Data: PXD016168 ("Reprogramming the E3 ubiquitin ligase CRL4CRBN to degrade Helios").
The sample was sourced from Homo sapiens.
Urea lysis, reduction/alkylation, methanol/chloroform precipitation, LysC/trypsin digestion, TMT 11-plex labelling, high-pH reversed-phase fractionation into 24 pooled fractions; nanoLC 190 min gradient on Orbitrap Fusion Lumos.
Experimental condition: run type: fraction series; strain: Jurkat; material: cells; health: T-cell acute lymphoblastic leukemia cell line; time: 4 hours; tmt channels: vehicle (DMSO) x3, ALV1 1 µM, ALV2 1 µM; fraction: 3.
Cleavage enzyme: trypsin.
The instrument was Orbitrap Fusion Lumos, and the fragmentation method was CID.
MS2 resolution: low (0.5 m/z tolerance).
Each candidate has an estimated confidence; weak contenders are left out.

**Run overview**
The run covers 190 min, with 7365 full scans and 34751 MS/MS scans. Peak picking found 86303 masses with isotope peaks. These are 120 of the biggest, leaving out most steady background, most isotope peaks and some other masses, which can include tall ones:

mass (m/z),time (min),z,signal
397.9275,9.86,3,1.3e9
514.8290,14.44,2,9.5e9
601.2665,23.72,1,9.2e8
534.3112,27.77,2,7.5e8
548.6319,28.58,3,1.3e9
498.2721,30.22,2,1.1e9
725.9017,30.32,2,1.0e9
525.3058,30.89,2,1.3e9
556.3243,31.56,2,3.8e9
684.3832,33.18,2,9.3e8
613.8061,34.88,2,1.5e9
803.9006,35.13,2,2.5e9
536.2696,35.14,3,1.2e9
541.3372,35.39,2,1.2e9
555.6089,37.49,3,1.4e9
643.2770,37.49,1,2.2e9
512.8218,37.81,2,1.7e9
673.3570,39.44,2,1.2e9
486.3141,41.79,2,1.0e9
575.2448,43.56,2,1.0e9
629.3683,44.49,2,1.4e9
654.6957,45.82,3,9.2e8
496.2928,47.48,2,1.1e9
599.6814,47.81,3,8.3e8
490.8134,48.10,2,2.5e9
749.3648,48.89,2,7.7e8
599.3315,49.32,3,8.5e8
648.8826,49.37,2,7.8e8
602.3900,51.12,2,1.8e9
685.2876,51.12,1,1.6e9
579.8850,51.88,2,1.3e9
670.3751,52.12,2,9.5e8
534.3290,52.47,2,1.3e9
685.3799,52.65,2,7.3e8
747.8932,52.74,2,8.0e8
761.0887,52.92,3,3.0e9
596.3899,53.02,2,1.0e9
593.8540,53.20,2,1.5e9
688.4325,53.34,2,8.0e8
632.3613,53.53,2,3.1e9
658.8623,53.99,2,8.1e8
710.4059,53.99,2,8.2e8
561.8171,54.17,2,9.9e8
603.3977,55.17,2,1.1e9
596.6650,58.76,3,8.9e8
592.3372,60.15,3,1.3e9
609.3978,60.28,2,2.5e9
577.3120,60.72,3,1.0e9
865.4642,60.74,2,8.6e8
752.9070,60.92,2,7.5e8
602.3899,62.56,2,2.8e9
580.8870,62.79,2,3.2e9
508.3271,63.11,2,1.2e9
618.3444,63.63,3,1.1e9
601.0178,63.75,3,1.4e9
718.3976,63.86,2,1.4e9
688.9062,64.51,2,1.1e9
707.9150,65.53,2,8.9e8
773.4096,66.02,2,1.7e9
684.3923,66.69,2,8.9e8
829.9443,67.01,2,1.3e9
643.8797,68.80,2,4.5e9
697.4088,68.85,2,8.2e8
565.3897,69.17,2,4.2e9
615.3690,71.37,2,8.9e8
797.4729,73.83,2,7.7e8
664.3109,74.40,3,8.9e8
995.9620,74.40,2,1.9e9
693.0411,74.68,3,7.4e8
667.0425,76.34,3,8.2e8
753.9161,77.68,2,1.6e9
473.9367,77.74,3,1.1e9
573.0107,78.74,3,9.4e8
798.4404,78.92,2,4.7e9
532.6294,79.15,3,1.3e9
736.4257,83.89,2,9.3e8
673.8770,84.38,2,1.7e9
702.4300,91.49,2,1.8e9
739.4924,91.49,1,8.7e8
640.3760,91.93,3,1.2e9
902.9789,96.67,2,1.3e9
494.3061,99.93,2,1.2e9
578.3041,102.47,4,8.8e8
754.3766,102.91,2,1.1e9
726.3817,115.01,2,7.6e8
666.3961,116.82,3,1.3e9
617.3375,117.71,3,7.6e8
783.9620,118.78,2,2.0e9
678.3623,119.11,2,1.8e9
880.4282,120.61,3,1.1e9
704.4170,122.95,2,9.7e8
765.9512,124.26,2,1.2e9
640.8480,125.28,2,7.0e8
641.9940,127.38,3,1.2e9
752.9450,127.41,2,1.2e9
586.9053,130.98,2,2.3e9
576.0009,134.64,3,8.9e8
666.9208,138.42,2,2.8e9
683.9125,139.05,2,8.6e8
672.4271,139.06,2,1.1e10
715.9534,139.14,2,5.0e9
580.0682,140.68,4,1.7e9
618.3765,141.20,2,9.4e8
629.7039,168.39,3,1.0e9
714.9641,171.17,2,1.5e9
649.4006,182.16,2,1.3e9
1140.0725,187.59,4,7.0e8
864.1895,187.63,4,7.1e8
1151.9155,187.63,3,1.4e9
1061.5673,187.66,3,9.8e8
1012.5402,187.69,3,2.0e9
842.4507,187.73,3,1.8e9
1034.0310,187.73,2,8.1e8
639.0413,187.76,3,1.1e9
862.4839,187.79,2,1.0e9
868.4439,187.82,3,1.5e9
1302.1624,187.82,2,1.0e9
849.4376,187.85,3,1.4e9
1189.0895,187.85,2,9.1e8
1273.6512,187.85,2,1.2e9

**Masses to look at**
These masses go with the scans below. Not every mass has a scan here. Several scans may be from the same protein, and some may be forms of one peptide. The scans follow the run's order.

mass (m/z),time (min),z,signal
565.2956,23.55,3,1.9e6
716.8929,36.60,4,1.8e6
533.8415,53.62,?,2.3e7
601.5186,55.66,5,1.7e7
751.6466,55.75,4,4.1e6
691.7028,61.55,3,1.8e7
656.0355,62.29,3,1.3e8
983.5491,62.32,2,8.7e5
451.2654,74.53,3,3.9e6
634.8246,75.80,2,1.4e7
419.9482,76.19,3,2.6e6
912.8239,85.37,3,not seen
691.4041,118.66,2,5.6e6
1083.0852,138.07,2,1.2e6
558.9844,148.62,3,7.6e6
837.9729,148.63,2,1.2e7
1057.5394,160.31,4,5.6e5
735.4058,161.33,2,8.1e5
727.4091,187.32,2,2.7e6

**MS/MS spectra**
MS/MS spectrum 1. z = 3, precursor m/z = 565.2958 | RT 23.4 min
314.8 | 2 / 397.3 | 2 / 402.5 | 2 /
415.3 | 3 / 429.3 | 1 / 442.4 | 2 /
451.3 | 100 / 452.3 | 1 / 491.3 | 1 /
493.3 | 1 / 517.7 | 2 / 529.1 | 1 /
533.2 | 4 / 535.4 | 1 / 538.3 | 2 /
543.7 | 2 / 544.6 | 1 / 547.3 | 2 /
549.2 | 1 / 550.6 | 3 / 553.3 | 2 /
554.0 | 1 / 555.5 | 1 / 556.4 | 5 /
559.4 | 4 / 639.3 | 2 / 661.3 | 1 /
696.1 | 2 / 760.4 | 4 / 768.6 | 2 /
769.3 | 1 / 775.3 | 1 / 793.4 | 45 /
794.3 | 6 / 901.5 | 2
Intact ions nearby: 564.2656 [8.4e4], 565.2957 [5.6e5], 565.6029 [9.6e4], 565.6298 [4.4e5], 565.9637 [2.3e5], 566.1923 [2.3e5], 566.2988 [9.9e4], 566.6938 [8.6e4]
Candidates, best first:
1. [TMT6plex]-RLEGTDPGTFSER | 99%
Source protein: Transcription regulator protein BACH2 (BACH2, Q9BYV9)
Explained peaks: 314.8 [b3++], 442.4 [b6-H2O++], 451.3 [b6++], 559.4 [precursor-H2O+++], 760.4 [b12++], 793.4 [y7], 794.3 [y7 13C], 901.5 [b6]

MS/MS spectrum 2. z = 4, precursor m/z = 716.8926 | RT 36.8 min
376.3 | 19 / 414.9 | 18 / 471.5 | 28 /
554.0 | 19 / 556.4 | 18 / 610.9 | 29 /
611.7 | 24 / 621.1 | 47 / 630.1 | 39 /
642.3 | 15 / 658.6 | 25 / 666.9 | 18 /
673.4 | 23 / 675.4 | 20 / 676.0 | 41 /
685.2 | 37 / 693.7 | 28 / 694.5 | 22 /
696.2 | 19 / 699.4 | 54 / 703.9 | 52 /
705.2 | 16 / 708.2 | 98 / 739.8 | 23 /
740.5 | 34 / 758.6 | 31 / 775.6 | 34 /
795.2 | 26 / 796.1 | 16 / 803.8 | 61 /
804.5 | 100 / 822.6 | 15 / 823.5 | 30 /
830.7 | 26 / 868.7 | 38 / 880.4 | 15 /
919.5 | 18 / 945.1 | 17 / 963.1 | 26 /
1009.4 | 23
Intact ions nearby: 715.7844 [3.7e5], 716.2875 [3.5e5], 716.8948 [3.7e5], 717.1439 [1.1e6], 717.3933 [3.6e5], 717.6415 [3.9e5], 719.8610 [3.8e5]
Candidates, best first:
1. K[TMT6plex]LEEVLSTEGAEENGNSDK[TMT6plex]K[TMT6plex] | 90%
2. [TMT6plex]-KLEEVLSTEGAEENGNSDK[TMT6plex]K[TMT6plex] | 5%
Positional isomers that this scan does not fully resolve.
Source protein: Protein phosphatase 1G (PPM1G, O15355)
Explained peaks, taking the likeliest candidate: 376.3 [y1], 414.9 [b5++], 471.5 [b2 or b6++], 554.0 [y6++], 610.9 [y7++], 630.1 [b9++], 642.3 [y14+++], 658.6 [b10++], 675.4 [y8++], 758.6 [b12++], 775.6 [y10++], 803.8 [y11++], 868.7 [y12++], 880.4 [b14++], 1009.4 [b17++]

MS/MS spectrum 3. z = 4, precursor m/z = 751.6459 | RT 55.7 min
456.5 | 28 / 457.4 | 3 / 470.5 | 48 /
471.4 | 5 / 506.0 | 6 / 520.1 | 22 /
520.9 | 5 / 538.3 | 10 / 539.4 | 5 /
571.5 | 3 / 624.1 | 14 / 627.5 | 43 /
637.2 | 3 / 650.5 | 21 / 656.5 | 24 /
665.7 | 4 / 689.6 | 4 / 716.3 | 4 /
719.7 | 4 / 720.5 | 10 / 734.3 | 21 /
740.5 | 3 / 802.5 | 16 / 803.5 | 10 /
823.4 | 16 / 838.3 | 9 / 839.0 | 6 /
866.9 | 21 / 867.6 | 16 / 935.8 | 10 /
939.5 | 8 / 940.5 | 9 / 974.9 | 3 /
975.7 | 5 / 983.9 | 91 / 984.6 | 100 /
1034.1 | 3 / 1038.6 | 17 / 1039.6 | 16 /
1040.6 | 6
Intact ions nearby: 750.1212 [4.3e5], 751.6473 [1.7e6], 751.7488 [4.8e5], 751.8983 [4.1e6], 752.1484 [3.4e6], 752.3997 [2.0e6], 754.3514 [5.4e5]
Candidates, best first:
1. [TMT6plex]-NNISSGHVPHGPLTRPSEQLDYLSR | 90%
Source protein: Double-stranded RNA-binding protein Staufen homolog 1 (STAU1, O95793)
Explained peaks: 470.5 [b7++], 520.1 [b8++], 538.3 [y4], 539.4 [y4 13C], 571.5 [b3], 665.7 [b11++], 802.5 [b6], 803.5 [b6 13C], 838.3 [y14++], 866.9 [y15++], 939.5 [b7], 983.9 [y17++], 1038.6 [b8]

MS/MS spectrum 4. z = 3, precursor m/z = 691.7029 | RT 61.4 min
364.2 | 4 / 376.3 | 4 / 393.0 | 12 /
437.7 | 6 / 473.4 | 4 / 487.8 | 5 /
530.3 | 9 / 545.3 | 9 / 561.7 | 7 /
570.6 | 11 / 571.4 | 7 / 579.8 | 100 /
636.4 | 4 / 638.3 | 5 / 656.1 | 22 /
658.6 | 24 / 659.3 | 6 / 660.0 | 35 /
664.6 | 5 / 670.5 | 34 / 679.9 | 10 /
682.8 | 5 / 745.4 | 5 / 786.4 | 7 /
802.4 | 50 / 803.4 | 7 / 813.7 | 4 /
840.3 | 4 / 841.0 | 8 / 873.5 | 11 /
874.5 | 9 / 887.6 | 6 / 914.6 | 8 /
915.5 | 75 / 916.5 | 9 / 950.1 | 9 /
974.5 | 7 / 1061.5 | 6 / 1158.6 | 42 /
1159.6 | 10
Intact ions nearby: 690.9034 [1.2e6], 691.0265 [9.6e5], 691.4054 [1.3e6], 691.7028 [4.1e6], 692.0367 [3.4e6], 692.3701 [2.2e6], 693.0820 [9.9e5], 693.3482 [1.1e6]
Candidates, best first:
1. [TMT6plex]-SVELSGLPSTSQQHFAR | 99%
Source protein: Transcription regulator protein BACH2 (BACH2, Q9BYV9)
Explained peaks: 376.3 [y3-NH3], 487.8 [y8++], 530.3 [y4], 545.3 [b3], 579.8 [y10++], 636.4 [y11++], 745.4 [b5], 786.4 [y6], 802.4 [b6], 803.4 [b6 13C], 841.0 [b14++], 873.5 [y7], 887.6 [a7], 914.6 [b15++], 915.5 [b7], 916.5 [b7 13C], 950.1 [b16++], 974.5 [y8], 1061.5 [y9], 1158.6 [y10], 1159.6 [y10 13C]

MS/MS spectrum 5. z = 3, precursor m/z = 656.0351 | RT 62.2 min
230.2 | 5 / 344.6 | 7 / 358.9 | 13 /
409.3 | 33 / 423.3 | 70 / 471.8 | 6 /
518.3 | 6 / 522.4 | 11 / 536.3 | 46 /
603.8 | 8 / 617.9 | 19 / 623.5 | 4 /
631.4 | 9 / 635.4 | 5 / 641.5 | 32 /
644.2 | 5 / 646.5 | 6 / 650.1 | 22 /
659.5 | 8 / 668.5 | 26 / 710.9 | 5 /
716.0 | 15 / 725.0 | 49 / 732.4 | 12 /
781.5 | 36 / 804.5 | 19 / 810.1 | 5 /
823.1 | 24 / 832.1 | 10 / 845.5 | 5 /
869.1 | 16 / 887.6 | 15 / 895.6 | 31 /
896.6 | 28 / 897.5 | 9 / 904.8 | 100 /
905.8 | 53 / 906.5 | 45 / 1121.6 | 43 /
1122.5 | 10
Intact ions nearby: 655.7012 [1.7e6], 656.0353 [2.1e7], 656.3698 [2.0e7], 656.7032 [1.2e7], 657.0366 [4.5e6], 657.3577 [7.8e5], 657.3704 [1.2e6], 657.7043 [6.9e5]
Candidates, best first:
1. [TMT6plex]-EK[TMT6plex]EPEYTLLTER | 99%
Source protein: Double-stranded RNA-binding protein Staufen homolog 1 (STAU1, O95793)
Explained peaks: 358.9 [b2++], 423.3 [b3++], 471.8 [b4++], 518.3 [y4], 536.3 [b5++], 617.9 [b6++], 631.4 [y5], 650.1 [precursor-H2O+++], 659.5 [b7-H2O++], 668.5 [b7++], 716.0 [b8-H2O++], 725.0 [b8++], 732.4 [y6], 781.5 [b9++], 804.5 [y11++], 823.1 [b10-H2O++], 832.1 [b10++], 845.5 [b3], 887.6 [b11-H2O++], 895.6 [y7], 1121.6 [y9], 1122.5 [y9 13C]

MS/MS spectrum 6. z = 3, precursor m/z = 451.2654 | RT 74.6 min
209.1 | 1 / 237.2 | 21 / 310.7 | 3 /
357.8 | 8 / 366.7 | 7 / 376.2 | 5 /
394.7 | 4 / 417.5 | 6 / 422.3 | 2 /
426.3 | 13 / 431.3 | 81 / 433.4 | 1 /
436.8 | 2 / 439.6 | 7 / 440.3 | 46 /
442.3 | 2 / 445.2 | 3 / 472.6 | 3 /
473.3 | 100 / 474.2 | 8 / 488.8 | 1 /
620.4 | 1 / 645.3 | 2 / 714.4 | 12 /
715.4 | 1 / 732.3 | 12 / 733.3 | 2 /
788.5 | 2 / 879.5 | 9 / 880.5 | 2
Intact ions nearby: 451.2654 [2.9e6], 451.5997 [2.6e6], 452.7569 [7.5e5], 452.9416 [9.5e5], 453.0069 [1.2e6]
Candidates, best first:
1. [TMT6plex]-MAVNSFPK[TMT6plex] | 99%
Source protein: WW domain-containing adapter protein with coiled-coil (WAC, Q9BTA9)
Explained peaks: 237.2 [y2++], 310.7 [y3++], 357.8 [b5-H2O++], 366.7 [b5++], 376.2 [y1], 431.3 [b6-H2O++], 440.3 [b6++], 445.2 [precursor-H2O+++], 473.3 [y2], 474.2 [y2 13C], 620.4 [y3], 645.3 [b4], 714.4 [b5-H2O], 732.3 [b5], 733.3 [b5 13C], 879.5 [b6], 880.5 [b6 13C]

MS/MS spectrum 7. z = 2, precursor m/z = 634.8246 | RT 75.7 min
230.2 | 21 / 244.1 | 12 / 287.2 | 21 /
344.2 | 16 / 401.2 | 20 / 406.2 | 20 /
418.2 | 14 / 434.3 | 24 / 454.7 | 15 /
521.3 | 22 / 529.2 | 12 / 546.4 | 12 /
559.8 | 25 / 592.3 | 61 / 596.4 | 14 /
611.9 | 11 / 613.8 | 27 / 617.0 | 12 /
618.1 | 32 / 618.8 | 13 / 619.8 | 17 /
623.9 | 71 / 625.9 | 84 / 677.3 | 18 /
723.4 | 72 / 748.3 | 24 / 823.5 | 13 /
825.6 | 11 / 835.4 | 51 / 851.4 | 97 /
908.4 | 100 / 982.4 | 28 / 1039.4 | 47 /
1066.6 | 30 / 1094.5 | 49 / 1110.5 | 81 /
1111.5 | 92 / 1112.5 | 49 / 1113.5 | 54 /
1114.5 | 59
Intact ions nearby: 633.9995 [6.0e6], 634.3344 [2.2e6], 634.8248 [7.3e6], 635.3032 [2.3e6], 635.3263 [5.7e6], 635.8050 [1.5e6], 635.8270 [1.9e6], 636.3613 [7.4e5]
Candidates, best first:
1. [TMT6plex]-GFSAMQGWR | 99%
Source protein: Protein phosphatase 1G (PPM1G, O15355)
Explained peaks: 287.2 [b1], 344.2 [y2-NH3], 401.2 [y3-NH3], 406.2 [a2], 418.2 [y3], 434.3 [b2], 521.3 [b3], 529.2 [y4-NH3], 546.4 [y4], 592.3 [b4], 625.9 [precursor-H2O++], 677.3 [y5], 723.4 [b5], 748.3 [y6], 835.4 [y7], 851.4 [b6], 908.4 [b7], 982.4 [y8], 1094.5 [b8]

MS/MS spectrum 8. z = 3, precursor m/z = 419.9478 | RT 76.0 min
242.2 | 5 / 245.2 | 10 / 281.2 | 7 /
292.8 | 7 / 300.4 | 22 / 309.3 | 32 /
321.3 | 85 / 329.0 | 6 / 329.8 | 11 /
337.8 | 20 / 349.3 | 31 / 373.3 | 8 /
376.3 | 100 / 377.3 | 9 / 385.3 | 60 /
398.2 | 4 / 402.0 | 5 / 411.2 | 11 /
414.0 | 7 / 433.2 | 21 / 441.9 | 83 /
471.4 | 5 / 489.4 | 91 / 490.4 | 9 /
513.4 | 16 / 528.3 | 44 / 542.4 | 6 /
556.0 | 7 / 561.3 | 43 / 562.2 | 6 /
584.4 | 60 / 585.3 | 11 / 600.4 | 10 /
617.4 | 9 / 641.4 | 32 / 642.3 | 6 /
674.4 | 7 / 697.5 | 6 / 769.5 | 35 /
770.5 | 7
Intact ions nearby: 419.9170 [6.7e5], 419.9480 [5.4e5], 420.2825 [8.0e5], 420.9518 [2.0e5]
Candidates, best first:
1. [TMT6plex]-LGIQQLK[TMT6plex] | 75%
2. [TMT6plex]-VAAGLQIK[TMT6plex] | 10%
3. anything else | 15%
More than one peptide fits the precursor and some of the fragments.
Explained peaks, taking the likeliest candidate: 245.2 [y2++], 309.3 [y3++], 321.3 [b4++], 373.3 [y4++], 376.3 [y1], 377.3 [y1 13C], 385.3 [b5++], 433.2 [b6-H2O++ or b6-NH3++], 441.9 [b6++], 471.4 [y2-H2O], 489.4 [y2], 490.4 [y2 13C], 513.4 [b3], 600.4 [y3-NH3], 617.4 [y3], 641.4 [b4], 642.3 [b4 13C], 769.5 [b5], 770.5 [b5 13C]

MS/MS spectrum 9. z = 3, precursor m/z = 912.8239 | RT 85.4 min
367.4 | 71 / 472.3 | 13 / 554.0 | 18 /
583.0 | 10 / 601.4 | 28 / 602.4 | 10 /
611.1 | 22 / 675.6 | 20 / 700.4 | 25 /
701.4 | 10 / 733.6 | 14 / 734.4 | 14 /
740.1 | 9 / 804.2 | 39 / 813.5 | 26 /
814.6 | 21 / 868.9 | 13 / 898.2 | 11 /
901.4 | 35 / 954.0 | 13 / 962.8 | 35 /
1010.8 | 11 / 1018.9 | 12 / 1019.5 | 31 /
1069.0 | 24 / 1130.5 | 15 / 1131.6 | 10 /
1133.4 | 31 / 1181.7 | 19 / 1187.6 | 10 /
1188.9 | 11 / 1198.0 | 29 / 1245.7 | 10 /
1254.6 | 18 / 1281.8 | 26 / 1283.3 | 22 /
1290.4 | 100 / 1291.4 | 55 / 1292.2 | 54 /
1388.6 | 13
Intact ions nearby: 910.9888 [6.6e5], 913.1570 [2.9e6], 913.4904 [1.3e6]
Compared with scan 2, this peptide measures about 128.09 Da lighter. Shared peaks include that scan's y6++, y7++, y8++, y11++ and y12++.
Candidates, best first:
1. [TMT6plex]-LEEVLSTEGAEENGNSDK[TMT6plex]K[TMT6plex] | 99%
Source protein: Protein phosphatase 1G (PPM1G, O15355)
Explained peaks: 367.4 [y2++], 472.3 [b2], 554.0 [y6++], 601.4 [b3], 602.4 [b3 13C], 611.1 [y7++], 675.6 [y8++], 700.4 [b4], 701.4 [b4 13C], 733.6 [y2], 740.1 [y9++], 804.2 [y11++], 813.5 [b5], 868.9 [y12++], 901.4 [b15++], 962.8 [y14++], 1019.5 [y15++], 1069.0 [y16++], 1130.5 [b8], 1131.6 [b8 13C], 1133.4 [y17++], 1187.6 [b9], 1188.9 [y18-H2O++], 1198.0 [y18++]

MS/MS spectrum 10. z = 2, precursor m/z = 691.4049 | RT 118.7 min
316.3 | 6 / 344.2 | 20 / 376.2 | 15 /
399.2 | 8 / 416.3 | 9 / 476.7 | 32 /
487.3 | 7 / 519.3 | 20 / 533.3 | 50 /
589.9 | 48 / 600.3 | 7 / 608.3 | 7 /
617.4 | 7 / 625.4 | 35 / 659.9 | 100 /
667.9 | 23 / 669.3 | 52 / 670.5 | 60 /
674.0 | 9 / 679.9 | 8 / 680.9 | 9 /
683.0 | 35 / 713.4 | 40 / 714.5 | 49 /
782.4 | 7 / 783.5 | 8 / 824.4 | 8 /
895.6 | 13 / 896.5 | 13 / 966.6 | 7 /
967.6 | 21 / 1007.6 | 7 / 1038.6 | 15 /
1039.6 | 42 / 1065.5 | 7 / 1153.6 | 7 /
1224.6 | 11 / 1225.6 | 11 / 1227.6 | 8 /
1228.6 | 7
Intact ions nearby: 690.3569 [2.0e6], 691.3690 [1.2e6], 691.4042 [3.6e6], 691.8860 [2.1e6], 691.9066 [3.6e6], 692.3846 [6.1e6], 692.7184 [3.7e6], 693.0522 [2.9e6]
Candidates, best first:
1. [TMT6plex]-NPLDLIAPGSR | 99%
Source protein: Scm-like with four MBT domains protein 1 (SFMBT1, Q9UHJ3)
Explained peaks: 316.3 [a1], 344.2 [b1], 399.2 [y4-NH3], 416.3 [y4], 487.3 [y5], 600.3 [y6], 669.3 [b4], 713.4 [y7], 782.4 [b5], 895.6 [b6], 966.6 [b7], 1038.6 [y10]

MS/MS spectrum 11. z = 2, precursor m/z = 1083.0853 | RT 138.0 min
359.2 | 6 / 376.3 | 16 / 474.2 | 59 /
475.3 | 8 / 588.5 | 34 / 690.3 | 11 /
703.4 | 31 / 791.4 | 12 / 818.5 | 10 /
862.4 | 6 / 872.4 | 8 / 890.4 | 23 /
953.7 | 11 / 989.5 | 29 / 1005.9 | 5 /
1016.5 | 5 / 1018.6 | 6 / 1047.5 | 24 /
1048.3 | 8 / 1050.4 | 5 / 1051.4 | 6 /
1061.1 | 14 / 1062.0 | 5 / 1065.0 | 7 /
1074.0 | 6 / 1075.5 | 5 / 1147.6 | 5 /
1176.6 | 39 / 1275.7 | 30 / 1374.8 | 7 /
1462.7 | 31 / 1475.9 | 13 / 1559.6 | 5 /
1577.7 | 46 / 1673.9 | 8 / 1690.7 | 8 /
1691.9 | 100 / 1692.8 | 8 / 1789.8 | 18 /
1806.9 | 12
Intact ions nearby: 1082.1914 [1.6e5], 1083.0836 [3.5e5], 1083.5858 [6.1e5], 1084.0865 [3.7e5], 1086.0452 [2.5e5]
Candidates, best first:
1. [TMT6plex]-EN[Deamidated]SETVVTGSLDDLVK[TMT6plex] | 98%
Source protein: Superkiller complex protein 8 (SKIC8, Q9GZS3)
Explained peaks: 376.3 [y1], 474.2 [b2], 588.5 [y3], 690.3 [b4], 703.4 [y4], 791.4 [b5], 818.5 [y5], 862.4 [a6], 872.4 [b6-H2O], 890.4 [b6], 989.5 [b7], 1018.6 [y7], 1074.0 [precursor-H2O++], 1075.5 [y8], 1147.6 [b9], 1176.6 [y9], 1275.7 [y10], 1374.8 [y11], 1462.7 [b12], 1475.9 [y12], 1559.6 [b13-H2O], 1577.7 [b13], 1690.7 [b14], 1691.9 [y14], 1692.8 [y14 13C], 1789.8 [b15], 1806.9 [y15]

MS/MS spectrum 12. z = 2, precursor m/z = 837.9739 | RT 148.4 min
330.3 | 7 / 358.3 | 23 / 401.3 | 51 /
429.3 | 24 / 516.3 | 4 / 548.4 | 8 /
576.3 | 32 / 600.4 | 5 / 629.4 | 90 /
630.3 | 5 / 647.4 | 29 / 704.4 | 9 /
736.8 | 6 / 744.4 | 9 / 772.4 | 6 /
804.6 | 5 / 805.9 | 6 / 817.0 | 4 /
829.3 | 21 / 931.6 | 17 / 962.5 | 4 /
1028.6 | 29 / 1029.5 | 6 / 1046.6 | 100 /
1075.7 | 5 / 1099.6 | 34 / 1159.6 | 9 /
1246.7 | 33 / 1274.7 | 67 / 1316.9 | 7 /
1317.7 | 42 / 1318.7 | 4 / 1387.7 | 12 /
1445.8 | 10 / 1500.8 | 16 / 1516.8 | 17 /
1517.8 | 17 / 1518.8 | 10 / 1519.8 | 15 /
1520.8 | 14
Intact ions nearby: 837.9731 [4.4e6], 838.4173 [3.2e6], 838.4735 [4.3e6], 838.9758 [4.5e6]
Candidates, best first:
1. [TMT6plex]-QAFAGQVDLDLLR | 99%
Source protein: E3 ubiquitin-protein ligase HERC2 (HERC2, O95714) (or a close relative)
Explained peaks: 330.3 [a1], 358.3 [b1], 401.3 [a2 or y3], 429.3 [b2], 516.3 [y4], 548.4 [a3], 576.3 [b3], 629.4 [y5], 647.4 [b4], 704.4 [b5], 744.4 [y6], 829.3 [precursor-H2O++], 931.6 [b7], 1028.6 [y9], 1046.6 [b8], 1099.6 [y10], 1159.6 [b9], 1246.7 [y11], 1274.7 [b10], 1317.7 [y12], 1318.7 [y12 13C], 1387.7 [b11], 1500.8 [b12]

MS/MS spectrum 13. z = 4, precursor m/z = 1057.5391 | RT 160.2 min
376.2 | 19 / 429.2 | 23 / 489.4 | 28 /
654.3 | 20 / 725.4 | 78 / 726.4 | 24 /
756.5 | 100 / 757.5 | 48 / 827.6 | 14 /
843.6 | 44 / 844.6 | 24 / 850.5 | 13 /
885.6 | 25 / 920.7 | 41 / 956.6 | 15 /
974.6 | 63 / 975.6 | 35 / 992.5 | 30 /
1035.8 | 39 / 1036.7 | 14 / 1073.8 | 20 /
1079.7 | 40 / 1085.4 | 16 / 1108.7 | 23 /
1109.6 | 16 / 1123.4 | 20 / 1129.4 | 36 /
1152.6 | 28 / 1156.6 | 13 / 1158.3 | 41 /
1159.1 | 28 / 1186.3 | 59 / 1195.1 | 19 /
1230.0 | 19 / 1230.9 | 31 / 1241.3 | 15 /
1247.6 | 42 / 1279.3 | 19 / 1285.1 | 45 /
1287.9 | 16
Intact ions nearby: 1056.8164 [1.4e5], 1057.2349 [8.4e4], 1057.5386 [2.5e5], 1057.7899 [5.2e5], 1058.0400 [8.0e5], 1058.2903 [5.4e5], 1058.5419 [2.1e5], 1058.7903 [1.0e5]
Candidates, best first:
1. [TMT6plex]-AQPGAAPGIYQQSAEASSSQGTAAN[Deamidated]SQSYTIMSPAVLK[TMT6plex] | 30%
2. [TMT6plex]-AQPGAAPGIYQ[Deamidated]QSAEASSSQGTAANSQSYTIMSPAVLK[TMT6plex] | 15%
3. [TMT6plex]-AQPGAAPGIYQQ[Deamidated]SAEASSSQGTAANSQSYTIMSPAVLK[TMT6plex] | 15%
4. [TMT6plex]-AQPGAAPGIYQQSAEASSSQ[Deamidated]GTAANSQSYTIMSPAVLK[TMT6plex] | 10%
5. anything else | 30%
Positional isomers that this scan does not fully resolve.
Source protein: RNA-binding protein 10 (RBM10, P98175), if the peptide is right
Explained peaks, taking the likeliest candidate: 376.2 [y1], 429.2 [b2], 489.4 [y2], 654.3 [b5], 725.4 [b6], 726.4 [b6 13C], 756.5 [y5], 757.5 [y5 13C], 827.6 [y13++], 843.6 [y6], 844.6 [y6 13C], 920.7 [y15++], 956.6 [y7-H2O], 974.6 [y7], 975.6 [y7 13C], 992.5 [b9], 1108.7 [b21++], 1186.3 [y21++], 1230.0 [y22++ or b24++], 1287.9 [b25++]

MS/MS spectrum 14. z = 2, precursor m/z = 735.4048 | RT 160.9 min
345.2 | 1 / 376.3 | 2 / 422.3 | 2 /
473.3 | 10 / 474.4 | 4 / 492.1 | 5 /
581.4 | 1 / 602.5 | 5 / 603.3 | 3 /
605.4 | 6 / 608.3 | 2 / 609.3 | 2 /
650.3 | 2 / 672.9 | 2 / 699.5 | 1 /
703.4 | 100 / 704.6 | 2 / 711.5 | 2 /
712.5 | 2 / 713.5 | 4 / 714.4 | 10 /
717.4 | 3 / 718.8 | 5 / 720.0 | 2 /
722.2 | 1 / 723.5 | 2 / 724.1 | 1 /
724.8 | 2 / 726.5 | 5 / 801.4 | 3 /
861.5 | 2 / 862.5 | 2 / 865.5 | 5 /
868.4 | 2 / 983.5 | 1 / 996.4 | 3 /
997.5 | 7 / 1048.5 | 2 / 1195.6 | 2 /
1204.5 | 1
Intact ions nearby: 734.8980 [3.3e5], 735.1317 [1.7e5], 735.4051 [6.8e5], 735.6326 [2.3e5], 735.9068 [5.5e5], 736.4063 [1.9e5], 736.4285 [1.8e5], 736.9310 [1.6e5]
Candidates, best first:
1. [TMT6plex]-DFIPGLM[Oxidation]YIR | 90%
Source protein: E3 ubiquitin-protein ligase HERC2 (HERC2, O95714)
Explained peaks: 492.1 [b2], 605.4 [b3], 726.5 [precursor-H2O++], 865.5 [y7]

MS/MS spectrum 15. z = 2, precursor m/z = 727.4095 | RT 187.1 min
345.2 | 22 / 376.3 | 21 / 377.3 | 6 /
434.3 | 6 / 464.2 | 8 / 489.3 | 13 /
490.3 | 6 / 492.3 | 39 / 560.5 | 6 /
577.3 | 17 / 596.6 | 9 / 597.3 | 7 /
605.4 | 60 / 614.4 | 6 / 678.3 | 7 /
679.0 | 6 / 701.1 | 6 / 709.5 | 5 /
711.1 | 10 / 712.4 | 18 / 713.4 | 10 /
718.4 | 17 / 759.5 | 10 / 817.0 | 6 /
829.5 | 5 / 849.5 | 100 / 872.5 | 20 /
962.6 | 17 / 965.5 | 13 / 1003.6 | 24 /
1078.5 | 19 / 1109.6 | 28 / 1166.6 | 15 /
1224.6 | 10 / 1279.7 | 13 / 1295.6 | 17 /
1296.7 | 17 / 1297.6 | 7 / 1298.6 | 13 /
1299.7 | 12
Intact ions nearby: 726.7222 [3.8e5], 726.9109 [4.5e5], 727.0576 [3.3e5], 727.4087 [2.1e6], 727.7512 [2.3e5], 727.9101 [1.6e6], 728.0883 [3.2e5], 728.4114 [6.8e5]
Against scan 14, this peptide measures about 15.99 Da lighter. The peaks in common include scan 14's b2 and b3. Shifted by that mass: that scan's y7 to 849.5.
Candidates, best first:
1. [TMT6plex]-DFIPGLMYIR | 99%
Source protein: E3 ubiquitin-protein ligase HERC2 (HERC2, O95714)
Explained peaks: 345.2 [b1], 434.3 [y3-NH3], 464.2 [a2], 492.3 [b2], 577.3 [a3], 605.4 [b3], 678.3 [y5-NH3], 718.4 [precursor-H2O++], 759.5 [b5], 849.5 [y7], 872.5 [b6], 962.6 [y8], 1003.6 [b7], 1109.6 [y9], 1166.6 [b8], 1279.7 [b9]

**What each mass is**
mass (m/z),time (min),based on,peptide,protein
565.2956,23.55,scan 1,[TMT6plex]-RLEGTDPGTFSER,BACH2
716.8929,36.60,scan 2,K[TMT6plex]LEEVLSTEGAEENGNSDK[TMT6plex]K[TMT6plex] (site uncertain),PPM1G
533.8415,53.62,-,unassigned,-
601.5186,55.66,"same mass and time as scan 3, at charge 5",[TMT6plex]-NNISSGHVPHGPLTRPSEQLDYLSR,STAU1
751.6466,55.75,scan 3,[TMT6plex]-NNISSGHVPHGPLTRPSEQLDYLSR,STAU1
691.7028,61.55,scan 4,[TMT6plex]-SVELSGLPSTSQQHFAR,BACH2
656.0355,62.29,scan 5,[TMT6plex]-EK[TMT6plex]EPEYTLLTER,STAU1
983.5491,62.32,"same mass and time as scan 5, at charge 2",[TMT6plex]-EK[TMT6plex]EPEYTLLTER,STAU1
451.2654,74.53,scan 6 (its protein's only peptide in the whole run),[TMT6plex]-MAVNSFPK[TMT6plex],WAC (rests on one peptide)
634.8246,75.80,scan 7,[TMT6plex]-GFSAMQGWR,PPM1G
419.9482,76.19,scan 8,[TMT6plex]-LGIQQLK[TMT6plex] (uncertain),-
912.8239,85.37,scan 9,[TMT6plex]-LEEVLSTEGAEENGNSDK[TMT6plex]K[TMT6plex],PPM1G
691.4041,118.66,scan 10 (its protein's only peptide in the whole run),[TMT6plex]-NPLDLIAPGSR,SFMBT1 (rests on one peptide)
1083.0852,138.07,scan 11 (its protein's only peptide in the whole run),[TMT6plex]-EN[Deamidated]SETVVTGSLDDLVK[TMT6plex],SKIC8 (rests on one peptide)
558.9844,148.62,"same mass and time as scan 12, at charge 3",[TMT6plex]-QAFAGQVDLDLLR,HERC2 (or a close relative)
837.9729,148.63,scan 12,[TMT6plex]-QAFAGQVDLDLLR,HERC2 (or a close relative)
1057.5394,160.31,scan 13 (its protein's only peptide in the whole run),[TMT6plex]-AQPGAAPGIYQQSAEASSSQGTAAN[Deamidated]SQSYTIMSPAVLK[TMT6plex] (only a guess),"RBM10, if the peptide is right (rests on one peptide)"
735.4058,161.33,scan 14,[TMT6plex]-DFIPGLM[Oxidation]YIR,HERC2
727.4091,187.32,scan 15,[TMT6plex]-DFIPGLMYIR,HERC2

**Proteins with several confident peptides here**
- Scans 1 and 4: 2 peptides of Transcription regulator protein BACH2 (BACH2, Q9BYV9). These scans cover residues 350-366 and 795-807 of its 841 residues.
- Scans 2, 7 and 9: 3 peptides of Protein phosphatase 1G (PPM1G, O15355). These scans cover residues 28-36 and 521-540 of its 546 residues.
- Scans 3 and 5: 2 peptides of Double-stranded RNA-binding protein Staufen homolog 1 (STAU1, O95793). These scans cover residues 300-311 and 474-498 of its 577 residues.
- Scans 12, 14 and 15: 2 peptides of E3 ubiquitin-protein ligase HERC2 (HERC2, O95714). These scans cover residues 2305-2317 and 4578-4587 of its 4834 residues. 1 of the peptides could also come from a close relative.